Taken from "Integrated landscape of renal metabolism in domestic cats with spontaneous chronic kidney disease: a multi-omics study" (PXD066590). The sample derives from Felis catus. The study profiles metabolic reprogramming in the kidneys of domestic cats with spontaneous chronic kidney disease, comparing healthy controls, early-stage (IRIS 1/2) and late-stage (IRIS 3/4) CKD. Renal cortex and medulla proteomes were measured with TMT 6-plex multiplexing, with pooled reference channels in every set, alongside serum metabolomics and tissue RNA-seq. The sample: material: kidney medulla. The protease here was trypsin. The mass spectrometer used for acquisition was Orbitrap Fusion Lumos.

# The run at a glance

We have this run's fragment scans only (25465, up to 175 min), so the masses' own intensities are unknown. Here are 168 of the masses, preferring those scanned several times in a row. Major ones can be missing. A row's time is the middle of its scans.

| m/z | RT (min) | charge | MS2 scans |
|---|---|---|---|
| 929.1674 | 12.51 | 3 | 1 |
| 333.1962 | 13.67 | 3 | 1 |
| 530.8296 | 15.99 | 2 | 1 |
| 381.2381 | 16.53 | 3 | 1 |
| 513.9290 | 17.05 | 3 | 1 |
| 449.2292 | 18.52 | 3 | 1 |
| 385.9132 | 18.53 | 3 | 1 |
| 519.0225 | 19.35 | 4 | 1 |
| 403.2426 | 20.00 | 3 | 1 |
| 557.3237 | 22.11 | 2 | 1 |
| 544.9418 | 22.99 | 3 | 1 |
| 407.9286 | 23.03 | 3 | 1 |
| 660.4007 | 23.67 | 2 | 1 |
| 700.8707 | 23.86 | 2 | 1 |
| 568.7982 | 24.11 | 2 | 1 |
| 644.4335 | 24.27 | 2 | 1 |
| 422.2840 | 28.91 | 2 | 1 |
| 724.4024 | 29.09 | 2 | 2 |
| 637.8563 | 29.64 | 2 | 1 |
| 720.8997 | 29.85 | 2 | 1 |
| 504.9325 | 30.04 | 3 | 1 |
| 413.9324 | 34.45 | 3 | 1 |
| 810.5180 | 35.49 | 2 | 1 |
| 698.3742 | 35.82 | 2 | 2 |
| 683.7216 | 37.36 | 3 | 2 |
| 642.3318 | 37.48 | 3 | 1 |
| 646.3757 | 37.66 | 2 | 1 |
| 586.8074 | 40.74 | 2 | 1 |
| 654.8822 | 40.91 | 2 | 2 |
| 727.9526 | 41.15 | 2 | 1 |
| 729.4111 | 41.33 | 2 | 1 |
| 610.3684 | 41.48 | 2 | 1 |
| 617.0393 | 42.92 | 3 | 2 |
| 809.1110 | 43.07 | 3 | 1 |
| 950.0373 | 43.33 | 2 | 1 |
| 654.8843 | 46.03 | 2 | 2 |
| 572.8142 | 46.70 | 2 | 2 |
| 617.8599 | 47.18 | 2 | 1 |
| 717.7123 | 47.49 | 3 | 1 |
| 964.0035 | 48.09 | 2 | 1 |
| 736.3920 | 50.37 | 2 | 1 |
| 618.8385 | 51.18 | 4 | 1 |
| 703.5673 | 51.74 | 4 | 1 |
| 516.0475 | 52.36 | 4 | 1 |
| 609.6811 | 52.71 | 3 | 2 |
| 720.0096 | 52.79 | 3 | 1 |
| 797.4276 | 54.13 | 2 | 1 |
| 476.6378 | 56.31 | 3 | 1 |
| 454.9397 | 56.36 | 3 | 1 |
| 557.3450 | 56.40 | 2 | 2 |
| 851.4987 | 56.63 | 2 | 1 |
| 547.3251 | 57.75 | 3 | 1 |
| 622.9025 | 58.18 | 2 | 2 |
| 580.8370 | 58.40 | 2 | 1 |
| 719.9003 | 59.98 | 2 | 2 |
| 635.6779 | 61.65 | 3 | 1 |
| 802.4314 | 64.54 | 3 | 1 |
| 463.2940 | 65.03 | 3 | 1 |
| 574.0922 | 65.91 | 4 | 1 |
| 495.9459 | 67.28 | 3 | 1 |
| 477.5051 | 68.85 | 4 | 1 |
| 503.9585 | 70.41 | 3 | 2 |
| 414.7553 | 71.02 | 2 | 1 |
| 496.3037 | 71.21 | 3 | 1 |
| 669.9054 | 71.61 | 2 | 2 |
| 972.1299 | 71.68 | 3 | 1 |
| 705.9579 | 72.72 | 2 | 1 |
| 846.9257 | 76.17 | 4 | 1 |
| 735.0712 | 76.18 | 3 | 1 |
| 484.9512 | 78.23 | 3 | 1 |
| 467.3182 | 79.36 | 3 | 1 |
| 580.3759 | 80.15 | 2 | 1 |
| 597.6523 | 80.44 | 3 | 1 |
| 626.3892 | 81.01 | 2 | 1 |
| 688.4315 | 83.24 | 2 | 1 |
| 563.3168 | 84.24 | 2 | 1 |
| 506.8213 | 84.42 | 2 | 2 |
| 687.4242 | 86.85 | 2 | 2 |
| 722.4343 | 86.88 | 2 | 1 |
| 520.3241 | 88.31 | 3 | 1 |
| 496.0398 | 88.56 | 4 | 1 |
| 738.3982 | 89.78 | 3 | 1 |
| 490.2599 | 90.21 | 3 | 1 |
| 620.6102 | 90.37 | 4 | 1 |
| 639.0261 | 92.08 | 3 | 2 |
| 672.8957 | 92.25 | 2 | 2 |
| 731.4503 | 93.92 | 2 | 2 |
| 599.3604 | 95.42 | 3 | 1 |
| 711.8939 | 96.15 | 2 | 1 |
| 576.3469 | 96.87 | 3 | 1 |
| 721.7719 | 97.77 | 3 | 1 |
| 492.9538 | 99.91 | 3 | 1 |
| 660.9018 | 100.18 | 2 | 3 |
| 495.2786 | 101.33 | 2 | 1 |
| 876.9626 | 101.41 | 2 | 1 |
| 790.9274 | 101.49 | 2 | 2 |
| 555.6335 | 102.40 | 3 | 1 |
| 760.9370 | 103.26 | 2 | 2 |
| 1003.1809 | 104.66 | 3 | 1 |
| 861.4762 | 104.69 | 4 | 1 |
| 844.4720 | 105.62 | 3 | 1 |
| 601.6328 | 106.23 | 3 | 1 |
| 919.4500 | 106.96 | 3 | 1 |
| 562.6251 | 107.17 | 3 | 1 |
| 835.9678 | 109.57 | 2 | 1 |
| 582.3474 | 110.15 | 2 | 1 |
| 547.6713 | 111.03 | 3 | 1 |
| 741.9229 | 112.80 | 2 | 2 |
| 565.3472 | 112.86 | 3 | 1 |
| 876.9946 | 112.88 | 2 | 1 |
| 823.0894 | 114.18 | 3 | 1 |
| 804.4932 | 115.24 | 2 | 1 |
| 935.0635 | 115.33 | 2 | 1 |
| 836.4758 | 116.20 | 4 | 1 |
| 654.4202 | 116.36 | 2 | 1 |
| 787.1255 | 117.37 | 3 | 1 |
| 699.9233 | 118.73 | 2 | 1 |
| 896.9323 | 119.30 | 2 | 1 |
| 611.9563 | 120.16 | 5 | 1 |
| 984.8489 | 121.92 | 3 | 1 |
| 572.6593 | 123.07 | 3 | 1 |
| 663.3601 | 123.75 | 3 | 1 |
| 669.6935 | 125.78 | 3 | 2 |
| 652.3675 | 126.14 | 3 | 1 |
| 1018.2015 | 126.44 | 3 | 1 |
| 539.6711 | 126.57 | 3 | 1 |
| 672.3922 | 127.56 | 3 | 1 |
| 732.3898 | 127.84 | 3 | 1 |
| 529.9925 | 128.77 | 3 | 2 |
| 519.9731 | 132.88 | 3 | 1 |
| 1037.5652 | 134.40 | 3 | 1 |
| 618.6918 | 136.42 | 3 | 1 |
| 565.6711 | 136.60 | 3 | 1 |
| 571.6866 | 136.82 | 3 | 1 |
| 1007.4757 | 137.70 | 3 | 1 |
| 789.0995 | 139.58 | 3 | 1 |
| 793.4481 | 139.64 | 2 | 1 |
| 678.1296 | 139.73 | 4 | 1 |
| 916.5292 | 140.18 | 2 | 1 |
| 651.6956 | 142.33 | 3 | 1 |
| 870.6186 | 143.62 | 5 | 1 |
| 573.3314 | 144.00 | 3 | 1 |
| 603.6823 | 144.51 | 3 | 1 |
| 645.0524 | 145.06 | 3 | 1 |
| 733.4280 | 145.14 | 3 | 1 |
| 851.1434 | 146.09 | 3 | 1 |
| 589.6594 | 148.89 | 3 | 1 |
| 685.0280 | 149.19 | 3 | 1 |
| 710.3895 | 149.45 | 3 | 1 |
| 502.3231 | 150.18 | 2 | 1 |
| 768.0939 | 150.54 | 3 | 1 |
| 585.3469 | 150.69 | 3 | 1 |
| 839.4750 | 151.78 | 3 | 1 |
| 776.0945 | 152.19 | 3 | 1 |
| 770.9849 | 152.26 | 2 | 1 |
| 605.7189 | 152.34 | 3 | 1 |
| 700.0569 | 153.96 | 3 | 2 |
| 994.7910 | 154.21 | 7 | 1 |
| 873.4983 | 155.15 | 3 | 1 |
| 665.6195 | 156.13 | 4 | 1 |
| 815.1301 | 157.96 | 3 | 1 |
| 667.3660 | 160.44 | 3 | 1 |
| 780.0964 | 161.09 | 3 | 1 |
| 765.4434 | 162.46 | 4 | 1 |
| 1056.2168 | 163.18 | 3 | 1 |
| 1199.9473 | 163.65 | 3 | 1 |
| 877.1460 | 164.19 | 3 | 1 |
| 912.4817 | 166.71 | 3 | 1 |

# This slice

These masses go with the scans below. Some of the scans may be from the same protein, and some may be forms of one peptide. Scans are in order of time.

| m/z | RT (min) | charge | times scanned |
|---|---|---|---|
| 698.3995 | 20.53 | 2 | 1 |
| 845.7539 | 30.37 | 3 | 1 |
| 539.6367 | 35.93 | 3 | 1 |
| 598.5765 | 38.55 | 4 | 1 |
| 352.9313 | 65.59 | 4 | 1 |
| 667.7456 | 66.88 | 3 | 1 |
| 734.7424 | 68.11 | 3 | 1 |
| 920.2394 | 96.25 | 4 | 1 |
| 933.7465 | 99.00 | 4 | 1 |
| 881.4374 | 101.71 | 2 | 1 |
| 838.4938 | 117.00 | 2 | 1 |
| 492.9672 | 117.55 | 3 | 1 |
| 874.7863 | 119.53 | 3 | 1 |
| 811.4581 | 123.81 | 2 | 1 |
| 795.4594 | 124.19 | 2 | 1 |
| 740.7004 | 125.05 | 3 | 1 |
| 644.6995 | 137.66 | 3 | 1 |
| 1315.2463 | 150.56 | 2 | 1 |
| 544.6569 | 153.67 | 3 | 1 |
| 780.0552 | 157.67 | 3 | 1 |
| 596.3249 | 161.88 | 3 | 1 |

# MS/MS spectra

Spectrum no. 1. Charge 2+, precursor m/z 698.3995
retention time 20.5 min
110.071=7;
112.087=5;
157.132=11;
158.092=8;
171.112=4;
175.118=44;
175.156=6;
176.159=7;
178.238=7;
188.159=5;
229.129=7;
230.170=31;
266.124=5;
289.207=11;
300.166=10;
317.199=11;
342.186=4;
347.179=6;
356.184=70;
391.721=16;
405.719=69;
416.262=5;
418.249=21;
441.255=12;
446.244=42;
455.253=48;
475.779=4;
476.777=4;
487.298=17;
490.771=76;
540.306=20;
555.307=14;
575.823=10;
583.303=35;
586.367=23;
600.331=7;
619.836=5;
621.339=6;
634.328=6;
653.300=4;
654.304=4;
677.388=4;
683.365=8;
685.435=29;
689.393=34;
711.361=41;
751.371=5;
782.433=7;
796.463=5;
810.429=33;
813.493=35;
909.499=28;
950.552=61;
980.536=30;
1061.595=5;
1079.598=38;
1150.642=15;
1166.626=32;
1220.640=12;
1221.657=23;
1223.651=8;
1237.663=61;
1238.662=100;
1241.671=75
Proposed sequence: [TMT6plex]-SEHQVVAVAAR (very strong, 99%)
Labelled peaks: 110.071 H immonium, 112.087 R-NH3 immonium, 158.092 y1-NH3+, 171.112 internal-VA, 175.118 y1+, 229.129 y2-NH3+, 230.170 tag ion, 266.124 internal-HQ, 289.207 a1+, 300.166 y3-NH3+, 317.199 b1+, 405.719 b5++, 416.262 y4+, 418.249 a2+, 446.244 b2+, 455.253 b6++, 475.779 y9++, 487.298 y5+, 490.771 b7++, 540.306 b8++, 555.307 a3+, 575.823 b9++, 583.303 b3+, 586.367 y6+, 683.365 a4+, 685.435 y7+, 689.393 precursor-H2O++, 711.361 b4+, 782.433 a5+, 796.463 y8-NH3+, 810.429 b5+, 813.493 y8+, 909.499 b6+, 950.552 y9+, 980.536 b7+, 1061.595 b8-H2O+, 1079.598 b8+, 1150.642 b9+

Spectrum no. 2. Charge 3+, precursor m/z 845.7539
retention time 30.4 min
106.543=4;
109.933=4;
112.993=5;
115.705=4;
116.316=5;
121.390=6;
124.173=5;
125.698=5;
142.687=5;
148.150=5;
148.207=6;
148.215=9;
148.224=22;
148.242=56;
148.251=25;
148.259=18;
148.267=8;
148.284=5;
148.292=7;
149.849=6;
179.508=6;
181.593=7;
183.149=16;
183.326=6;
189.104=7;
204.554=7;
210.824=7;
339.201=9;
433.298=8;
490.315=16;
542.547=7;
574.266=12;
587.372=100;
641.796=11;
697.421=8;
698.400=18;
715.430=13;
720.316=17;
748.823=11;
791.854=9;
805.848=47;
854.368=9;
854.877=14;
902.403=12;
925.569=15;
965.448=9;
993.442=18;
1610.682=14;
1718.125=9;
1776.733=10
Proposed sequence: [TMT6plex]-RC[Carbamidomethyl]ESC[Carbamidomethyl]APGYEGNPIQPGGK[TMT6plex] (very strong, 99%)
Labelled peaks: 339.201 internal-PIQ, 433.298 y2+, 490.315 y3+, 574.266 b8++, 587.372 y4+, 698.400 y5-NH3+, 715.430 y5+, 720.316 b10++, 748.823 b11++, 805.848 b12++, 854.368 b13++, 854.877 b13++ isotope, 902.403 b14-NH3++, 925.569 y7+, 965.448 a6+, 993.442 b6+, 1610.682 b12+

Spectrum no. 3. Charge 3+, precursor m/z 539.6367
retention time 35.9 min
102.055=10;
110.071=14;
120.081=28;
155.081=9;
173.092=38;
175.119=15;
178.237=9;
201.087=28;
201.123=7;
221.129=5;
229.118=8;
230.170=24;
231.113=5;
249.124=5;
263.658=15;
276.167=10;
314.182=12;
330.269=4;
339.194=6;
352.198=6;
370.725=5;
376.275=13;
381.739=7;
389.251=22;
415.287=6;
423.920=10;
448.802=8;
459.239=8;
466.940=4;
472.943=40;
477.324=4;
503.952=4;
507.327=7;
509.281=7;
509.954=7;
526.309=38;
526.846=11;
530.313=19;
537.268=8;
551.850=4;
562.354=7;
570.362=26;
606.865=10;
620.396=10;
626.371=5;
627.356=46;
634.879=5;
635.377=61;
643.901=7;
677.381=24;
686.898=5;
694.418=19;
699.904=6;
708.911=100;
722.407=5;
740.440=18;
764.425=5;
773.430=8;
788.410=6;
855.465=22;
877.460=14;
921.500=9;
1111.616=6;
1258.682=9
Proposed sequence: AEFGK[TMT6plex]DLTHLTR (very strong, 99%)
Labelled peaks: 102.055 E immonium, 110.071 H immonium, 120.081 F immonium, 173.092 a2+, 175.119 y1+, 201.087 b2+, 201.123 internal-DL-CO, 229.118 internal-DL, 230.170 tag ion, 263.658 y4++, 276.167 y2+, 314.182 y5++, 352.198 internal-LTH, 370.725 y6++, 389.251 y3+, 415.287 internal-GK[TMT6plex], 423.920 y9+++, 472.943 y10+++, 509.281 y4-NH3+, 526.309 y4+, 530.313 internal-GK[TMT6plex]D, 562.354 internal-FGK[TMT6plex], 606.865 y8++, 626.371 y9-H2O++, 627.356 y5+, 635.377 y9++, 677.381 internal-FGK[TMT6plex]D, 699.904 y10-H2O++, 708.911 y10++, 740.440 y6+, 764.425 y11-H2O++, 773.430 y11++, 855.465 y7+, 877.460 b6+

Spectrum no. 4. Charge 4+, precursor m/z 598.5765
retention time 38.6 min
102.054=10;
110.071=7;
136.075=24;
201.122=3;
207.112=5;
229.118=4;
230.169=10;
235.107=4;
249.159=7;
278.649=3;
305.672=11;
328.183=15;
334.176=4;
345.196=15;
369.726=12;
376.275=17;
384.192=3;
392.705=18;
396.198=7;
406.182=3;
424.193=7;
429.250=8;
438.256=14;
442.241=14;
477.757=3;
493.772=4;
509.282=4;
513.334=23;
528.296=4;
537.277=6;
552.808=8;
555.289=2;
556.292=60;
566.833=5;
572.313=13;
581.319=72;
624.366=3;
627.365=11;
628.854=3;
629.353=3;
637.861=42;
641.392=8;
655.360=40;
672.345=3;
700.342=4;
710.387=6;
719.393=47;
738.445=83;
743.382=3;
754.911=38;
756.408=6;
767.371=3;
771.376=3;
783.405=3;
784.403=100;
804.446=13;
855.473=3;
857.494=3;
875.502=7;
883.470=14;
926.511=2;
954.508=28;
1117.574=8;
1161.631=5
Proposed sequence: [TMT6plex]-DPNVEVAYIGTQHPQHK[TMT6plex] (very strong, 99%)
Labelled peaks: 102.054 E immonium, 110.071 H immonium, 136.075 Y immonium, 201.122 internal-VE-CO, 207.112 internal-AY-CO, 229.118 internal-VE, 230.169 tag ion, 235.107 internal-AY, 328.183 internal-VEV, 334.176 internal-VAY, 345.196 b1+, 369.726 y4++, 376.275 y1+, 424.193 internal-GTQH, 438.256 y5++, 493.772 y6-NH3++, 513.334 y2+, 528.296 a3+, 552.808 y7++, 556.292 b3+, 572.313 y8-H2O++, 581.319 y8++, 624.366 y3-NH3+, 627.365 a4+, 628.854 y9-H2O++, 629.353 y9-NH3++, 637.861 y9++, 641.392 y3+, 655.360 b4+, 710.387 y10-H2O++, 719.393 y10++, 738.445 y4+, 754.911 y11++, 756.408 a5+, 767.371 b5-NH3+, 784.403 b5+, 804.446 y12++, 855.473 a6+, 875.502 y5+, 883.470 b6+, 926.511 a7+, 954.508 b7+, 1117.574 b8+, 1161.631 y8+

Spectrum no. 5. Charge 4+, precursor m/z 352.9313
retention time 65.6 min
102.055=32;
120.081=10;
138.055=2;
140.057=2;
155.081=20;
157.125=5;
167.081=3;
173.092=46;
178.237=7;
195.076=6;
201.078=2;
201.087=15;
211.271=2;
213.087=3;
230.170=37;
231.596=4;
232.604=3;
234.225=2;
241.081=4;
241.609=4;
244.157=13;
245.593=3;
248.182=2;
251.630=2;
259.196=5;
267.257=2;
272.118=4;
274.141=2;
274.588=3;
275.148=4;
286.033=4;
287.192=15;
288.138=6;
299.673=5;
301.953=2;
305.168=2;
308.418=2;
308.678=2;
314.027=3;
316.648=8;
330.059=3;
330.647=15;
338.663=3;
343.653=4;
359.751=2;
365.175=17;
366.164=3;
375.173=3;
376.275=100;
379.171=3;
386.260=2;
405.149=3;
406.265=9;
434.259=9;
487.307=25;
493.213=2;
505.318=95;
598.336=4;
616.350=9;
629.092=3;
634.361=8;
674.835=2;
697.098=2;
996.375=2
Proposed sequence: no peptide assigned

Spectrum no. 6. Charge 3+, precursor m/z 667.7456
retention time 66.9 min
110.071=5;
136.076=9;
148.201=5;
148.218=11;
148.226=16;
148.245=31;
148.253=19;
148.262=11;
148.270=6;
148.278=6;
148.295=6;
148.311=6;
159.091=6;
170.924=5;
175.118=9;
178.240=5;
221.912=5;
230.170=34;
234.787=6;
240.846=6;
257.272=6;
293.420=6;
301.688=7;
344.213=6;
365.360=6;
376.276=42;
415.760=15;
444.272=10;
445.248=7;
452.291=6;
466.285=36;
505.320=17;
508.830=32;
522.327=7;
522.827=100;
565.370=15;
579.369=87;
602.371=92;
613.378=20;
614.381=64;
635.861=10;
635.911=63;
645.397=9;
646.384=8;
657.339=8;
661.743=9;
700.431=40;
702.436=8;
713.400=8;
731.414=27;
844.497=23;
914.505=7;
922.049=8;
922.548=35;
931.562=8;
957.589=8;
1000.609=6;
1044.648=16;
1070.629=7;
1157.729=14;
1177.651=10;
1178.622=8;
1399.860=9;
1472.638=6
Proposed sequence: [TMT6plex]-NK[TMT6plex]ETLIIEPEK[TMT6plex] (very strong, 99%)
Labelled peaks: 230.170 tag ion, 301.688 y3++, 344.213 b1+, 376.276 y1+, 415.760 b3++, 466.285 b4++, 505.320 y2+, 522.827 b5++, 579.369 b6++, 602.371 y3+, 635.911 b7++, 661.743 precursor-H2O+++, 700.431 b8++, 713.400 y4-H2O+, 731.414 y4+, 844.497 y5+, 931.562 b4+, 957.589 y6+, 1044.648 b5+, 1157.729 b6+, 1399.860 b8+

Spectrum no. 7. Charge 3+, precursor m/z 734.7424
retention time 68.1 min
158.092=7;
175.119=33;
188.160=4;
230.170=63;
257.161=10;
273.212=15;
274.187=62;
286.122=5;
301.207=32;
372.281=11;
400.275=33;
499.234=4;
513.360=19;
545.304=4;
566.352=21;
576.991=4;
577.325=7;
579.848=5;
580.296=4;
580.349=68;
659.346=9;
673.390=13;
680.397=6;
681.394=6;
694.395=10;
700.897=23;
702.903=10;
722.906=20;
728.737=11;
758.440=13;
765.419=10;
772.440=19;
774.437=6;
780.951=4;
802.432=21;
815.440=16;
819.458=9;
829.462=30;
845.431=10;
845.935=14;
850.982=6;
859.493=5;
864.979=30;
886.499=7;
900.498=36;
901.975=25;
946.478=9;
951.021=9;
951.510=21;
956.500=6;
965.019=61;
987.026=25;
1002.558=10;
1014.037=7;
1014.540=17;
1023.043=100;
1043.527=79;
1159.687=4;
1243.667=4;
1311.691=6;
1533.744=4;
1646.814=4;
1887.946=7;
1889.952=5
Proposed sequence: [TMT6plex]-AVLC[Carbamidomethyl]EK[TMT6plex]PMGVNAAEVR (very strong, 99%)
Labelled peaks: 158.092 y1-NH3+, 175.119 y1+, 230.170 tag ion, 257.161 y2-NH3+, 273.212 a1+, 274.187 y2+, 286.122 internal-PMG, 301.207 b1+, 372.281 a2+, 400.275 b2+, 499.234 internal-PMGVN, 513.360 b3+, 545.304 y5+, 580.349 b6++, 659.346 y6+, 673.390 b4+, 694.395 b8++, 700.897 y11++, 722.906 b9++, 728.737 precursor-H2O+++, 765.419 y12++, 772.440 b10++, 774.437 a5+, 802.432 b5+, 815.440 y8+, 829.462 b11++, 845.431 y13++, 845.935 y13++ isotope, 864.979 b12++, 900.498 b13++, 901.975 y14++, 946.478 y9+, 951.510 y15++, 956.500 b14-NH3++, 965.019 b14++, 1043.527 y10+, 1159.687 b6+

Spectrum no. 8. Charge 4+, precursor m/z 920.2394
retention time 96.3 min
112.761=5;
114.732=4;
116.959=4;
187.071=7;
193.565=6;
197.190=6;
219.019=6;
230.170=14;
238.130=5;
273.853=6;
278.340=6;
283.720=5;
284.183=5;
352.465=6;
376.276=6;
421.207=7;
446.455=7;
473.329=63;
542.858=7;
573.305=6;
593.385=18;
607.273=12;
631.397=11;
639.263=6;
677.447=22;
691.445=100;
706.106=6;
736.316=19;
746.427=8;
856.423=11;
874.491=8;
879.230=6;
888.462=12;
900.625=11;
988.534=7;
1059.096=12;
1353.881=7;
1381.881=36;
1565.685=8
Proposed sequence: [TMT6plex]-SILK[TMT6plex]PSTPVPPPEGEEVGEGSEEQDGTPK[TMT6plex] (strong, 90%)
Labelled peaks: 187.071 internal-EG, 230.170 tag ion, 376.276 y1+, 421.207 internal-PPPE, 473.329 y2+, 542.858 b6++, 593.385 b7++, 607.273 internal-PPPEGE, 631.397 y4+, 639.263 internal-PPEGEE, 691.445 b9++, 746.427 y5+, 874.491 y6+, 900.625 b4+, 1059.096 b16++, 1353.881 a9+, 1381.881 b9+

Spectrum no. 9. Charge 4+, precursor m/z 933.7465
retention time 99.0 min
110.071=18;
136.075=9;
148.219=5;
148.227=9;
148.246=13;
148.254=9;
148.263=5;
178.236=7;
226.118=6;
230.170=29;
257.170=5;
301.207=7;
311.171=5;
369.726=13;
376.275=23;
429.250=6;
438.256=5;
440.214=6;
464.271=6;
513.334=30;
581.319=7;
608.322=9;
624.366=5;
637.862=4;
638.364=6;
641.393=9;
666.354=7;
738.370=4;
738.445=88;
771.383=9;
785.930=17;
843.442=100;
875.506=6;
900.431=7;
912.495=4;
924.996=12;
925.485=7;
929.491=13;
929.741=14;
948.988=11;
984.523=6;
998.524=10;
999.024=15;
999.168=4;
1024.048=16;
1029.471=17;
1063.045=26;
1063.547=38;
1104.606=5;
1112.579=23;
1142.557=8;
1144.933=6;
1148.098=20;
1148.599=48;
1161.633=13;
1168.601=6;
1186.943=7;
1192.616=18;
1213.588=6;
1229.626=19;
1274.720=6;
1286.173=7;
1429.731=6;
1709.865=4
Compared with scan 4, the neutral mass is about 1340.68 Da heavier. Recurring here: scan 4's y3+, y4+, y4++, y5+, y5++, y8+, y8++ and y9++.
Proposed sequence: [TMT6plex]-AYGSYEELAK[TMT6plex]DPNVEVAYIGTQHPQHK[TMT6plex] (very strong, 99%)
Labelled peaks: 110.071 H immonium, 136.075 Y immonium, 226.118 internal-PQ, 230.170 tag ion, 257.170 y2++, 301.207 b1+, 311.171 internal-PNV, 369.726 y4++, 376.275 y1+, 438.256 y5++, 440.214 internal-PNVE, 464.271 b2+, 513.334 y2+, 581.319 y8++, 608.322 b4+, 624.366 y3-NH3+, 637.862 y9++, 638.364 y9++ isotope, 641.393 y3+, 738.445 y4+, 771.383 b5+, 785.930 b10++, 843.442 b11++, 875.506 y5+, 900.431 b6+, 929.491 precursor-NH3++++, 929.741 precursor-NH3++++ isotope, 948.988 b13++, 998.524 b14++, 999.024 b14++ isotope, 1024.048 y16++, 1029.471 b7+, 1063.045 b15++, 1063.547 b15++ isotope, 1104.606 y7+, 1112.579 b16++, 1142.557 b8+, 1148.098 b17++, 1148.599 b17++ isotope, 1161.633 y8+, 1213.588 b9+, 1229.626 b18++, 1274.720 y9+, 1286.173 b19++

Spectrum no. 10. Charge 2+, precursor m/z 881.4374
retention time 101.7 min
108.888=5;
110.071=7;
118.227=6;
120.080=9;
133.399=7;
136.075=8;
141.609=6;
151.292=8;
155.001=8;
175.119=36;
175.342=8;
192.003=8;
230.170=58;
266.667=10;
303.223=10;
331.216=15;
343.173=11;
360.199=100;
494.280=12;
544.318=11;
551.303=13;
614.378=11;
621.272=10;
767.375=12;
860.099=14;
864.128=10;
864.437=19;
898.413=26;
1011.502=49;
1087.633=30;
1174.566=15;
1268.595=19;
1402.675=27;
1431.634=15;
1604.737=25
Proposed sequence: [TMT6plex]-TYGESMLYLDGQR (very strong, 99%)
Labelled peaks: 136.075 Y immonium, 175.119 y1+, 230.170 tag ion, 303.223 a1+, 331.216 b1+, 343.173 y3-NH3+, 360.199 y3+, 494.280 b2+, 551.303 b3+, 767.375 b5+, 898.413 b6+, 1011.502 b7+, 1174.566 b8+, 1268.595 y11+, 1402.675 b10+

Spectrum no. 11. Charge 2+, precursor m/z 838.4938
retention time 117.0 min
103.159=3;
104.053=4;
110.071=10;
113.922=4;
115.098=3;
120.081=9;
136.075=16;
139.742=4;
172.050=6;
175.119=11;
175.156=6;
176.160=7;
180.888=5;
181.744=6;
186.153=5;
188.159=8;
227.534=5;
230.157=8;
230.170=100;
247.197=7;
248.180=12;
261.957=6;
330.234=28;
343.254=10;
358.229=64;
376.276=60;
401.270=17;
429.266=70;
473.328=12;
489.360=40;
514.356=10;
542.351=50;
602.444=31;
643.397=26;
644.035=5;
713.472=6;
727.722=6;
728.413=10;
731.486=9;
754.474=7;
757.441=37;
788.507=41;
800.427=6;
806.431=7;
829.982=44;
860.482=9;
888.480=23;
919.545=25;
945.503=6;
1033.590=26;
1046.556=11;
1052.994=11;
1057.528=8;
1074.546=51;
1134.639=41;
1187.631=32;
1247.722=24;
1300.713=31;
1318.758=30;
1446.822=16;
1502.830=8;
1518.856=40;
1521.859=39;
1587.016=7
Proposed sequence: [TMT6plex]-QALTNMGEILK[TMT6plex] (very strong, 99%)
Labelled peaks: 104.053 M immonium, 230.170 tag ion, 330.234 a1+, 358.229 b1+, 376.276 y1+, 401.270 a2+, 429.266 b2+, 489.360 y2+, 514.356 a3+, 542.351 b3+, 602.444 y3+, 643.397 b4+, 713.472 y4-H2O+, 731.486 y4+, 757.441 b5+, 788.507 y5+, 829.982 precursor-NH3++, 860.482 a6+, 888.480 b6+, 919.545 y6+, 945.503 b7+, 1033.590 y7+, 1046.556 a8+, 1057.528 b8-NH3+, 1074.546 b8+, 1134.639 y8+, 1187.631 b9+, 1247.722 y9+, 1300.713 b10+, 1318.758 y10+

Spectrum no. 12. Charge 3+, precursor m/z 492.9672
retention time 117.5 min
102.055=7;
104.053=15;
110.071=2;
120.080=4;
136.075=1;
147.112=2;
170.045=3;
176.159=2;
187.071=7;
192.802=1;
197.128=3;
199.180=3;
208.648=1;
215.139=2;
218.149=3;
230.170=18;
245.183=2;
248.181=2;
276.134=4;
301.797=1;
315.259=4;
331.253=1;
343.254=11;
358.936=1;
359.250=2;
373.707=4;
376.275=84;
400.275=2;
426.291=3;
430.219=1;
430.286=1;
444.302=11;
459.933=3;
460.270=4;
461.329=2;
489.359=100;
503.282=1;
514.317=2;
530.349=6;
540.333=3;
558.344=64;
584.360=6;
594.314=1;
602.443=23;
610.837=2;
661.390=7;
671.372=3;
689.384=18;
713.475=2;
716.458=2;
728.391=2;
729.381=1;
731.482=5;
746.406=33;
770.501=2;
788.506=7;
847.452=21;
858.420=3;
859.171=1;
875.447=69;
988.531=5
Compared with scan 11, the neutral mass is about 199.09 Da lighter. The peaks in common include that scan's y1+, y2+, y3+, y4+ and y5+. Shifted by that mass: scan 11's b3+ to 343.254 (b1+ here), b4+ to 444.302 (b2+ here), b5+ to 558.344 (b3+ here), b6+ to 689.384 (b4+ here), b7+ to 746.406 (b5+ here).
Proposed sequence: [TMT6plex]-LTNMGEILK[TMT6plex] (very strong, 99%)
Labelled peaks: 102.055 E immonium, 104.053 M immonium, 187.071 internal-GE, 230.170 tag ion, 245.183 y2++, 315.259 a1+, 343.254 b1+, 359.250 y1-NH3+, 376.275 y1+, 426.291 b2-H2O+, 444.302 b2+, 489.359 y2+, 530.349 a3+, 540.333 b3-H2O+, 558.344 b3+, 602.443 y3+, 661.390 a4+, 671.372 b4-H2O+, 689.384 b4+, 713.475 y4-H2O+, 728.391 b5-H2O+, 729.381 b5-NH3+, 731.482 y4+, 746.406 b5+, 770.501 y5-H2O+, 788.506 y5+, 847.452 a6+, 858.420 b6-NH3+, 875.447 b6+, 988.531 b7+

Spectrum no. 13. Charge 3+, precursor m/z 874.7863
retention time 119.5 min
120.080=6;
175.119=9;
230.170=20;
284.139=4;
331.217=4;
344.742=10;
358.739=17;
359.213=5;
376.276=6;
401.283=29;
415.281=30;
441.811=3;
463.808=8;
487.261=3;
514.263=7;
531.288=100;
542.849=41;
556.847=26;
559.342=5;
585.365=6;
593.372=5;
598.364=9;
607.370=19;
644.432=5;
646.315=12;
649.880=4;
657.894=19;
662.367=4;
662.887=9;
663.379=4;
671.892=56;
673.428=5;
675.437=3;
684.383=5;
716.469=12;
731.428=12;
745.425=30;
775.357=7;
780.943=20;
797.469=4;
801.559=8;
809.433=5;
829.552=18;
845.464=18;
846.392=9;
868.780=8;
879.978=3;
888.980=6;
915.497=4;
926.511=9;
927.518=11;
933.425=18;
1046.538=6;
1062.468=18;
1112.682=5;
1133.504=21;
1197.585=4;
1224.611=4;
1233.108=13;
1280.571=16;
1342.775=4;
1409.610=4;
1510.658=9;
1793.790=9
Proposed sequence: [TMT6plex]-EK[TMT6plex]LPWTEFAESAEDGPTTR (very strong, 99%)
Labelled peaks: 120.080 F immonium, 175.119 y1+, 230.170 tag ion, 284.139 internal-PW, 331.217 a1+, 358.739 b2++, 359.213 b1+, 415.281 b3++, 463.808 b4++, 514.263 y5-NH3+, 531.288 y5+, 556.847 b5++, 598.364 b6-H2O++, 607.370 b6++, 646.315 y6+, 662.887 b7-H2O++, 663.379 b7-NH3++, 671.892 b7++, 716.469 b2+, 745.425 b8++, 775.357 y7+, 780.943 b9++, 801.559 a3+, 829.552 b3+, 845.464 b10++, 846.392 y8+, 868.780 precursor-H2O+++, 879.978 b11-H2O++, 888.980 b11++, 915.497 b12-H2O++, 933.425 y9+, 1046.538 b14++, 1062.468 y10+, 1112.682 b5+, 1133.504 y11+, 1224.611 b18++, 1280.571 y12+, 1342.775 b7+, 1409.610 y13+, 1510.658 y14+, 1793.790 y16+

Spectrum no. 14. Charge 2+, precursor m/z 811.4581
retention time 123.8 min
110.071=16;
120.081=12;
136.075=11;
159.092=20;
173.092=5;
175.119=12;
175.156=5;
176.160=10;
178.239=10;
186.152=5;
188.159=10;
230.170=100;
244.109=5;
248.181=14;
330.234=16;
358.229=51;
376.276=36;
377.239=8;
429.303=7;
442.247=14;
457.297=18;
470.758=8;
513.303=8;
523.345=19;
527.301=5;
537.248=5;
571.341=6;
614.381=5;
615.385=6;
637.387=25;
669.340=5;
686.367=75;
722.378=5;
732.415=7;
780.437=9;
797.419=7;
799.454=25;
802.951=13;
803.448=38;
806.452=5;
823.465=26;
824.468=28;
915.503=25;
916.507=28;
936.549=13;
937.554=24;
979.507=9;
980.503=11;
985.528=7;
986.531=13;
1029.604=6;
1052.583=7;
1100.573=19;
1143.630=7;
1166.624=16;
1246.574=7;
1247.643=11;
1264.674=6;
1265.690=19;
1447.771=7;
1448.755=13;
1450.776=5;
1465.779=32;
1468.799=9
Proposed sequence: [TMT6plex]-QVNDIWNFK[TMT6plex] (very strong, 99%)
Labelled peaks: 120.081 F immonium, 159.092 W immonium, 230.170 tag ion, 330.234 a1+, 358.229 b1+, 376.276 y1+, 429.303 a2+, 457.297 b2+, 523.345 y2+, 571.341 b3+, 637.387 y3+, 669.340 b4-NH3+, 686.367 b4+, 799.454 b5+, 802.951 precursor-NH3++, 823.465 y4+, 936.549 y5+, 985.528 b6+

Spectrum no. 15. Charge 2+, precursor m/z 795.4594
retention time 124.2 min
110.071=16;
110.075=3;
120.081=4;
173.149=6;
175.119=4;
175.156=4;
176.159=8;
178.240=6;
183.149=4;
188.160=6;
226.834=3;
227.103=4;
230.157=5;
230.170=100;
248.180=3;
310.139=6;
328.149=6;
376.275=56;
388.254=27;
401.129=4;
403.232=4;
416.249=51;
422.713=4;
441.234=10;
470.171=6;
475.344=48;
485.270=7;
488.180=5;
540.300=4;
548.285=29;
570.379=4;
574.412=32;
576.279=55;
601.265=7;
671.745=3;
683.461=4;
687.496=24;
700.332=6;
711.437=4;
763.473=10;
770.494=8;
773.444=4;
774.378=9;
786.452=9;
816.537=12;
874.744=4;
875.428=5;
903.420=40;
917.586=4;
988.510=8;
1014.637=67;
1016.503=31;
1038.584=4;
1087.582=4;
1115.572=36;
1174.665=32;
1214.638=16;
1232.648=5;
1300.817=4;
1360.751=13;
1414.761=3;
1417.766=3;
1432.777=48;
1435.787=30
Proposed sequence: [TMT6plex]-WC[Carbamidomethyl]PTELVVK[TMT6plex] (very strong, 99%)
Labelled peaks: 230.170 tag ion, 310.139 internal-PTE-H2O, 328.149 internal-PTE, 376.275 y1+, 388.254 a1+, 416.249 b1+, 441.234 internal-PTEL, 475.344 y2+, 488.180 internal-C[Carbamidomethyl]PTE, 540.300 internal-PTELV, 548.285 a2+, 574.412 y3+, 576.279 b2+, 687.496 y4+, 774.378 b4+, 786.452 precursor-H2O++, 816.537 y5+, 875.428 a5+, 903.420 b5+, 917.586 y6+, 988.510 a6+, 1014.637 y7+, 1016.503 b6+, 1087.582 a7+, 1115.572 b7+, 1174.665 y8+, 1214.638 b8+

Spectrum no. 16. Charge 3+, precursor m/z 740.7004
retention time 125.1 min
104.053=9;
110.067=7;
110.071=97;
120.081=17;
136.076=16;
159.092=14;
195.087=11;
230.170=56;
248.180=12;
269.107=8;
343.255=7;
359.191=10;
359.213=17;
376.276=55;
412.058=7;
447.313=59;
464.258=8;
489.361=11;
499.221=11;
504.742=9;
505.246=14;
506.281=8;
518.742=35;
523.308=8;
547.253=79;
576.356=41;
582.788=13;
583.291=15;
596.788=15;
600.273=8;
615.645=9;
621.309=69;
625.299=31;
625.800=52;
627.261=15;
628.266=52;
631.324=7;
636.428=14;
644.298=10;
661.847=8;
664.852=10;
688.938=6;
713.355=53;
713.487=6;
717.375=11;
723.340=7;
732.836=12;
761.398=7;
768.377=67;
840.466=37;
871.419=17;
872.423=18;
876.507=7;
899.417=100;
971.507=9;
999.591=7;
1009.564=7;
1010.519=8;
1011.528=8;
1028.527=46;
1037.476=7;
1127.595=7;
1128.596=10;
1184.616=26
Proposed sequence: [TMT6plex]-EFN[Deamidated]FMHGVGMTYEAK[TMT6plex] (very strong, 99%)
Labelled peaks: 104.053 M immonium, 110.071 H immonium, 120.081 F immonium, 136.076 Y immonium, 195.087 internal-HG, 230.170 tag ion, 269.107 internal-MH, 359.213 b1+, 376.276 y1+, 447.313 y2+, 506.281 b2+, 518.742 b6++, 547.253 b7++, 576.356 y3+, 596.788 b8++, 621.309 b3+, 625.299 b9++, 768.377 b4+, 840.466 y5+, 871.419 a5+, 872.423 a5+ isotope, 899.417 b5+, 971.507 y6+, 1010.519 y7-H2O+, 1011.528 y7-H2O+ isotope, 1028.527 y7+, 1127.595 y8+, 1128.596 y8+ isotope, 1184.616 y9+

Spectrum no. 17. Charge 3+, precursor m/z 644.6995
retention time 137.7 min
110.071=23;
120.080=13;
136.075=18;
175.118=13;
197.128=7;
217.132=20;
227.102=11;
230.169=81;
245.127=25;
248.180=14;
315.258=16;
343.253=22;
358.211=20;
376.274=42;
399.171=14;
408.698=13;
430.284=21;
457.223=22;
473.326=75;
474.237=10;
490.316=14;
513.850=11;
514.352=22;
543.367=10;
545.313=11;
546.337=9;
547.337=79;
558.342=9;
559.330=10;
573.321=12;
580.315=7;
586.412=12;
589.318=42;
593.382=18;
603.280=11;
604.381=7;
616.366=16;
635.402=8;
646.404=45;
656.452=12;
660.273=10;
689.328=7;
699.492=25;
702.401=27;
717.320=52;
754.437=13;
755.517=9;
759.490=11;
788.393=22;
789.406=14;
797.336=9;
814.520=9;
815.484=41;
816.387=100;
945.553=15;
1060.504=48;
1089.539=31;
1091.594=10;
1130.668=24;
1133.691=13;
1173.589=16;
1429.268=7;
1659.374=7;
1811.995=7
Proposed sequence: [TMT6plex]-EDENVPFLLVGNK[TMT6plex] (very strong, 99%)
Labelled peaks: 120.080 F immonium, 230.169 tag ion, 358.211 internal-PFL, 376.274 y1+, 474.237 b2+, 490.316 y2+, 547.337 y3+, 603.280 b3+, 646.404 y4+, 689.328 a4+, 717.320 b4+, 759.490 y5+, 788.393 a5+, 816.387 b5+, 1060.504 b7+, 1173.589 b8+

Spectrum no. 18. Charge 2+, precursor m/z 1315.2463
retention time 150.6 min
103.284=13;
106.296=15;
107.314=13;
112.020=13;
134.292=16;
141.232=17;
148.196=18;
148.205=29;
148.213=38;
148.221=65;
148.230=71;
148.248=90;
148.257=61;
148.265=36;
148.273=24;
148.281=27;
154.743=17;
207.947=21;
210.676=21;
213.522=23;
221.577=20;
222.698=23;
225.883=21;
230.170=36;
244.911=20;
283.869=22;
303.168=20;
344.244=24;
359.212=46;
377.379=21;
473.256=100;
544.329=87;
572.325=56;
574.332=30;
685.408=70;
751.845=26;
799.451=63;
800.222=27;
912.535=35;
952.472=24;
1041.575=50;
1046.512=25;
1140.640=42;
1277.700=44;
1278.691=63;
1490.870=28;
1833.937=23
Proposed sequence: [TMT6plex]-ENVLNLEVVLPGGELLHTAGLGR (strong, 90%)
Labelled peaks: 230.170 tag ion, 359.212 b1+, 473.256 b2+, 544.329 a3+, 572.325 b3+, 574.332 y6+, 685.408 b4+, 799.451 b5+, 912.535 b6+, 1041.575 b7+, 1140.640 b8+, 1277.700 y13+

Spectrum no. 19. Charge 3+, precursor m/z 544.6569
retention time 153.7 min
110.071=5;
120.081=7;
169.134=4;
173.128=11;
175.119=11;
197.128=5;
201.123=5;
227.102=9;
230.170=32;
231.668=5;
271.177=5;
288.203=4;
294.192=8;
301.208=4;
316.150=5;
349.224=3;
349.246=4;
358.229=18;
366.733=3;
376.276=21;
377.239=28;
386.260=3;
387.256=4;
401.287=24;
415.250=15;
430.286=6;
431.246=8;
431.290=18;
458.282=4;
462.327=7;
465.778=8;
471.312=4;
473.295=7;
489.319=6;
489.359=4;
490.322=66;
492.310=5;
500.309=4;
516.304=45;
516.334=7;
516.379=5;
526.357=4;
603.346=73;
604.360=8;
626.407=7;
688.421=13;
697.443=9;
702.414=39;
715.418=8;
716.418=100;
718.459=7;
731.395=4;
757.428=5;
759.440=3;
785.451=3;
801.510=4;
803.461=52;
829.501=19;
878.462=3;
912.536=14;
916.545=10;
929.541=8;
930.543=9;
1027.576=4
Proposed sequence: [TMT6plex]-FIPEITVSDILR (very strong, 99%)
Labelled peaks: 120.081 F immonium, 173.128 internal-TV-CO, 175.119 y1+, 201.123 internal-TV, 227.102 internal-PE, 230.170 tag ion, 271.177 y2-NH3+, 288.203 y2+, 316.150 internal-SDI, 349.246 a1+, 377.239 b1+, 401.287 y3+, 462.327 a2+, 490.322 b2+, 603.346 y5+, 688.421 a4+, 702.414 y6+, 716.418 b4+, 785.451 y7-H2O+, 801.510 a5+, 803.461 y7+, 829.501 b5+, 912.536 b6-H2O+, 916.545 y8+, 930.543 b6+, 1027.576 y9-H2O+

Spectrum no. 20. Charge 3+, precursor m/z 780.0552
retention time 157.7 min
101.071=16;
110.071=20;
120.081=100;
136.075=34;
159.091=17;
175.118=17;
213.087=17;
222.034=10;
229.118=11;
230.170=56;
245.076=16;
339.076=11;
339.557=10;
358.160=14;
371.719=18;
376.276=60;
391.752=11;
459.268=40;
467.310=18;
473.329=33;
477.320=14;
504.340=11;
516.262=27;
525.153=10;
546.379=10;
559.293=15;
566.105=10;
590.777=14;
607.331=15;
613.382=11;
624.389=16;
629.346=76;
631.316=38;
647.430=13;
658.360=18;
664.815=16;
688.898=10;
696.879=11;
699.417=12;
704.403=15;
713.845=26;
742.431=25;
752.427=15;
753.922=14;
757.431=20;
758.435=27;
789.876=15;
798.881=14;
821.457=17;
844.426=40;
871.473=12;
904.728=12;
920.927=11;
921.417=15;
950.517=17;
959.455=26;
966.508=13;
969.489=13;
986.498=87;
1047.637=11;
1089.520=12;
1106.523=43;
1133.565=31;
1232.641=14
Proposed sequence: [TMT6plex]-DGNLIEDFVFDGGVGDIGNR (very strong, 99%)
Labelled peaks: 120.081 F immonium, 175.118 y1+, 229.118 internal-DI, 230.170 tag ion, 245.076 internal-ED, 358.160 internal-IED, 459.268 y4+, 516.262 b3+, 629.346 b4+, 631.316 y6+, 742.431 b5+, 844.426 y9+, 871.473 b6+, 959.455 y10+, 986.498 b7+, 1106.523 y11+, 1133.565 b8+, 1232.641 b9+

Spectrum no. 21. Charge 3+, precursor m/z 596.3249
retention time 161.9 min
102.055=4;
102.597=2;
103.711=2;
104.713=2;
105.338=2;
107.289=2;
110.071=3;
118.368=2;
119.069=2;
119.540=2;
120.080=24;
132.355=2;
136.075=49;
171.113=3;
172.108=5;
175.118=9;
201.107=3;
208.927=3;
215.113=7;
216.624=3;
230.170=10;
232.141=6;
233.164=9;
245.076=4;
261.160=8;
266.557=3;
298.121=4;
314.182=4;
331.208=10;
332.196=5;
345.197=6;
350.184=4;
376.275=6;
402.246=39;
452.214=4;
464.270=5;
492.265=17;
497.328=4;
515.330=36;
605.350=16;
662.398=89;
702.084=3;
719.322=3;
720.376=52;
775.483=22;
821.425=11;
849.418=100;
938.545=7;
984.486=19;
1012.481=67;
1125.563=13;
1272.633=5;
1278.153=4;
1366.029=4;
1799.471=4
Proposed sequence: [TMT6plex]-DFLDEYIFLAVGR (very strong, 99%)
Labelled peaks: 102.055 E immonium, 120.080 F immonium, 136.075 Y immonium, 171.113 internal-AV, 175.118 y1+, 215.113 y2-NH3+, 230.170 tag ion, 232.141 y2+, 233.164 internal-FL-CO, 245.076 internal-DE, 261.160 internal-FL, 314.182 y3-NH3+, 331.208 y3+, 332.196 internal-FLA, 345.197 b1+, 402.246 y4+, 464.270 a2+, 492.265 b2+, 515.330 y5+, 605.350 b3+, 662.398 y6+, 720.376 b4+, 775.483 y7+, 821.425 a5+, 849.418 b5+, 938.545 y8+, 984.486 a6+, 1012.481 b6+, 1125.563 b7+, 1272.633 b8+

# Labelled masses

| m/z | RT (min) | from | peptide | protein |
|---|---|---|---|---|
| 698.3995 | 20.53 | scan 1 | [TMT6plex]-SEHQVVAVAAR | BAX |
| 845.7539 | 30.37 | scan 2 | [TMT6plex]-RC[Carbamidomethyl]ESC[Carbamidomethyl]APGYEGNPIQPGGK[TMT6plex] | HSPG2 |
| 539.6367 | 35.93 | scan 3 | AEFGK[TMT6plex]DLTHLTR | BAX |
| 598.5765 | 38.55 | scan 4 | [TMT6plex]-DPNVEVAYIGTQHPQHK[TMT6plex] | BAX |
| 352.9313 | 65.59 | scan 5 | unknown | - |
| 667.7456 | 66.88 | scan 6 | [TMT6plex]-NK[TMT6plex]ETLIIEPEK[TMT6plex] | PPP1R12A |
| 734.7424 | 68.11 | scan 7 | [TMT6plex]-AVLC[Carbamidomethyl]EK[TMT6plex]PMGVNAAEVR | BAX |
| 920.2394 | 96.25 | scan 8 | [TMT6plex]-SILK[TMT6plex]PSTPVPPPEGEEVGEGSEEQDGTPK[TMT6plex] | TJP2 |
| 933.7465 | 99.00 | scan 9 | [TMT6plex]-AYGSYEELAK[TMT6plex]DPNVEVAYIGTQHPQHK[TMT6plex] | BAX |
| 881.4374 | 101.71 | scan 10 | [TMT6plex]-TYGESMLYLDGQR | ACOT9 |
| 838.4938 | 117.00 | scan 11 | [TMT6plex]-QALTNMGEILK[TMT6plex] | 2-iminobutanoate/2-iminopropanoate deaminase (A0ABI7YKF6) |
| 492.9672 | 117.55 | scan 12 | [TMT6plex]-LTNMGEILK[TMT6plex] | 2-iminobutanoate/2-iminopropanoate deaminase (A0ABI7YKF6) |
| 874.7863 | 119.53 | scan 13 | [TMT6plex]-EK[TMT6plex]LPWTEFAESAEDGPTTR | UPB1 |
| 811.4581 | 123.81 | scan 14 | [TMT6plex]-QVNDIWNFK[TMT6plex] | UPB1 |
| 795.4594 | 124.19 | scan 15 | [TMT6plex]-WC[Carbamidomethyl]PTELVVK[TMT6plex] | BAX |
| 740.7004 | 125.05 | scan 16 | [TMT6plex]-EFN[Deamidated]FMHGVGMTYEAK[TMT6plex] | BAX |
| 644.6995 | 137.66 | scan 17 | [TMT6plex]-EDENVPFLLVGNK[TMT6plex] | RALA |
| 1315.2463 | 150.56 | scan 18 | [TMT6plex]-ENVLNLEVVLPGGELLHTAGLGR | LDHD |
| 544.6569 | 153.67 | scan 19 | [TMT6plex]-FIPEITVSDILR | L2HGDH |
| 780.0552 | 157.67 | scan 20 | [TMT6plex]-DGNLIEDFVFDGGVGDIGNR | L2HGDH |
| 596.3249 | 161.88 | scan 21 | [TMT6plex]-DFLDEYIFLAVGR | DDX3X |

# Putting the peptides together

- Scans 1, 3, 4, 7, 9, 15 and 16: 7 peptides of Trans-1,2-dihydrobenzene-1,2-diol dehydrogenase (BAX, A0ABI7Y8B6). These scans cover residues 27-37, 54-80, 92-107, 152-163, 254-262 and 277-291 of its 335 residues.
- Scans 11 and 12: 2 peptides of 2-iminobutanoate/2-iminopropanoate deaminase (A0ABI7YKF6). These scans cover residues 221-231 of its 301 residues.
- Scans 13 and 14: 2 peptides of CN hydrolase domain-containing protein (UPB1, A0ABI8A9B9). These scans cover residues 131-149 and 349-357 of its 384 residues.
- Scans 19 and 20: 2 peptides of L-2-hydroxyglutarate dehydrogenase, mitochondrial (L2HGDH, A0ABI7WK43). These scans cover residues 394-405 and 418-437 of its 469 residues.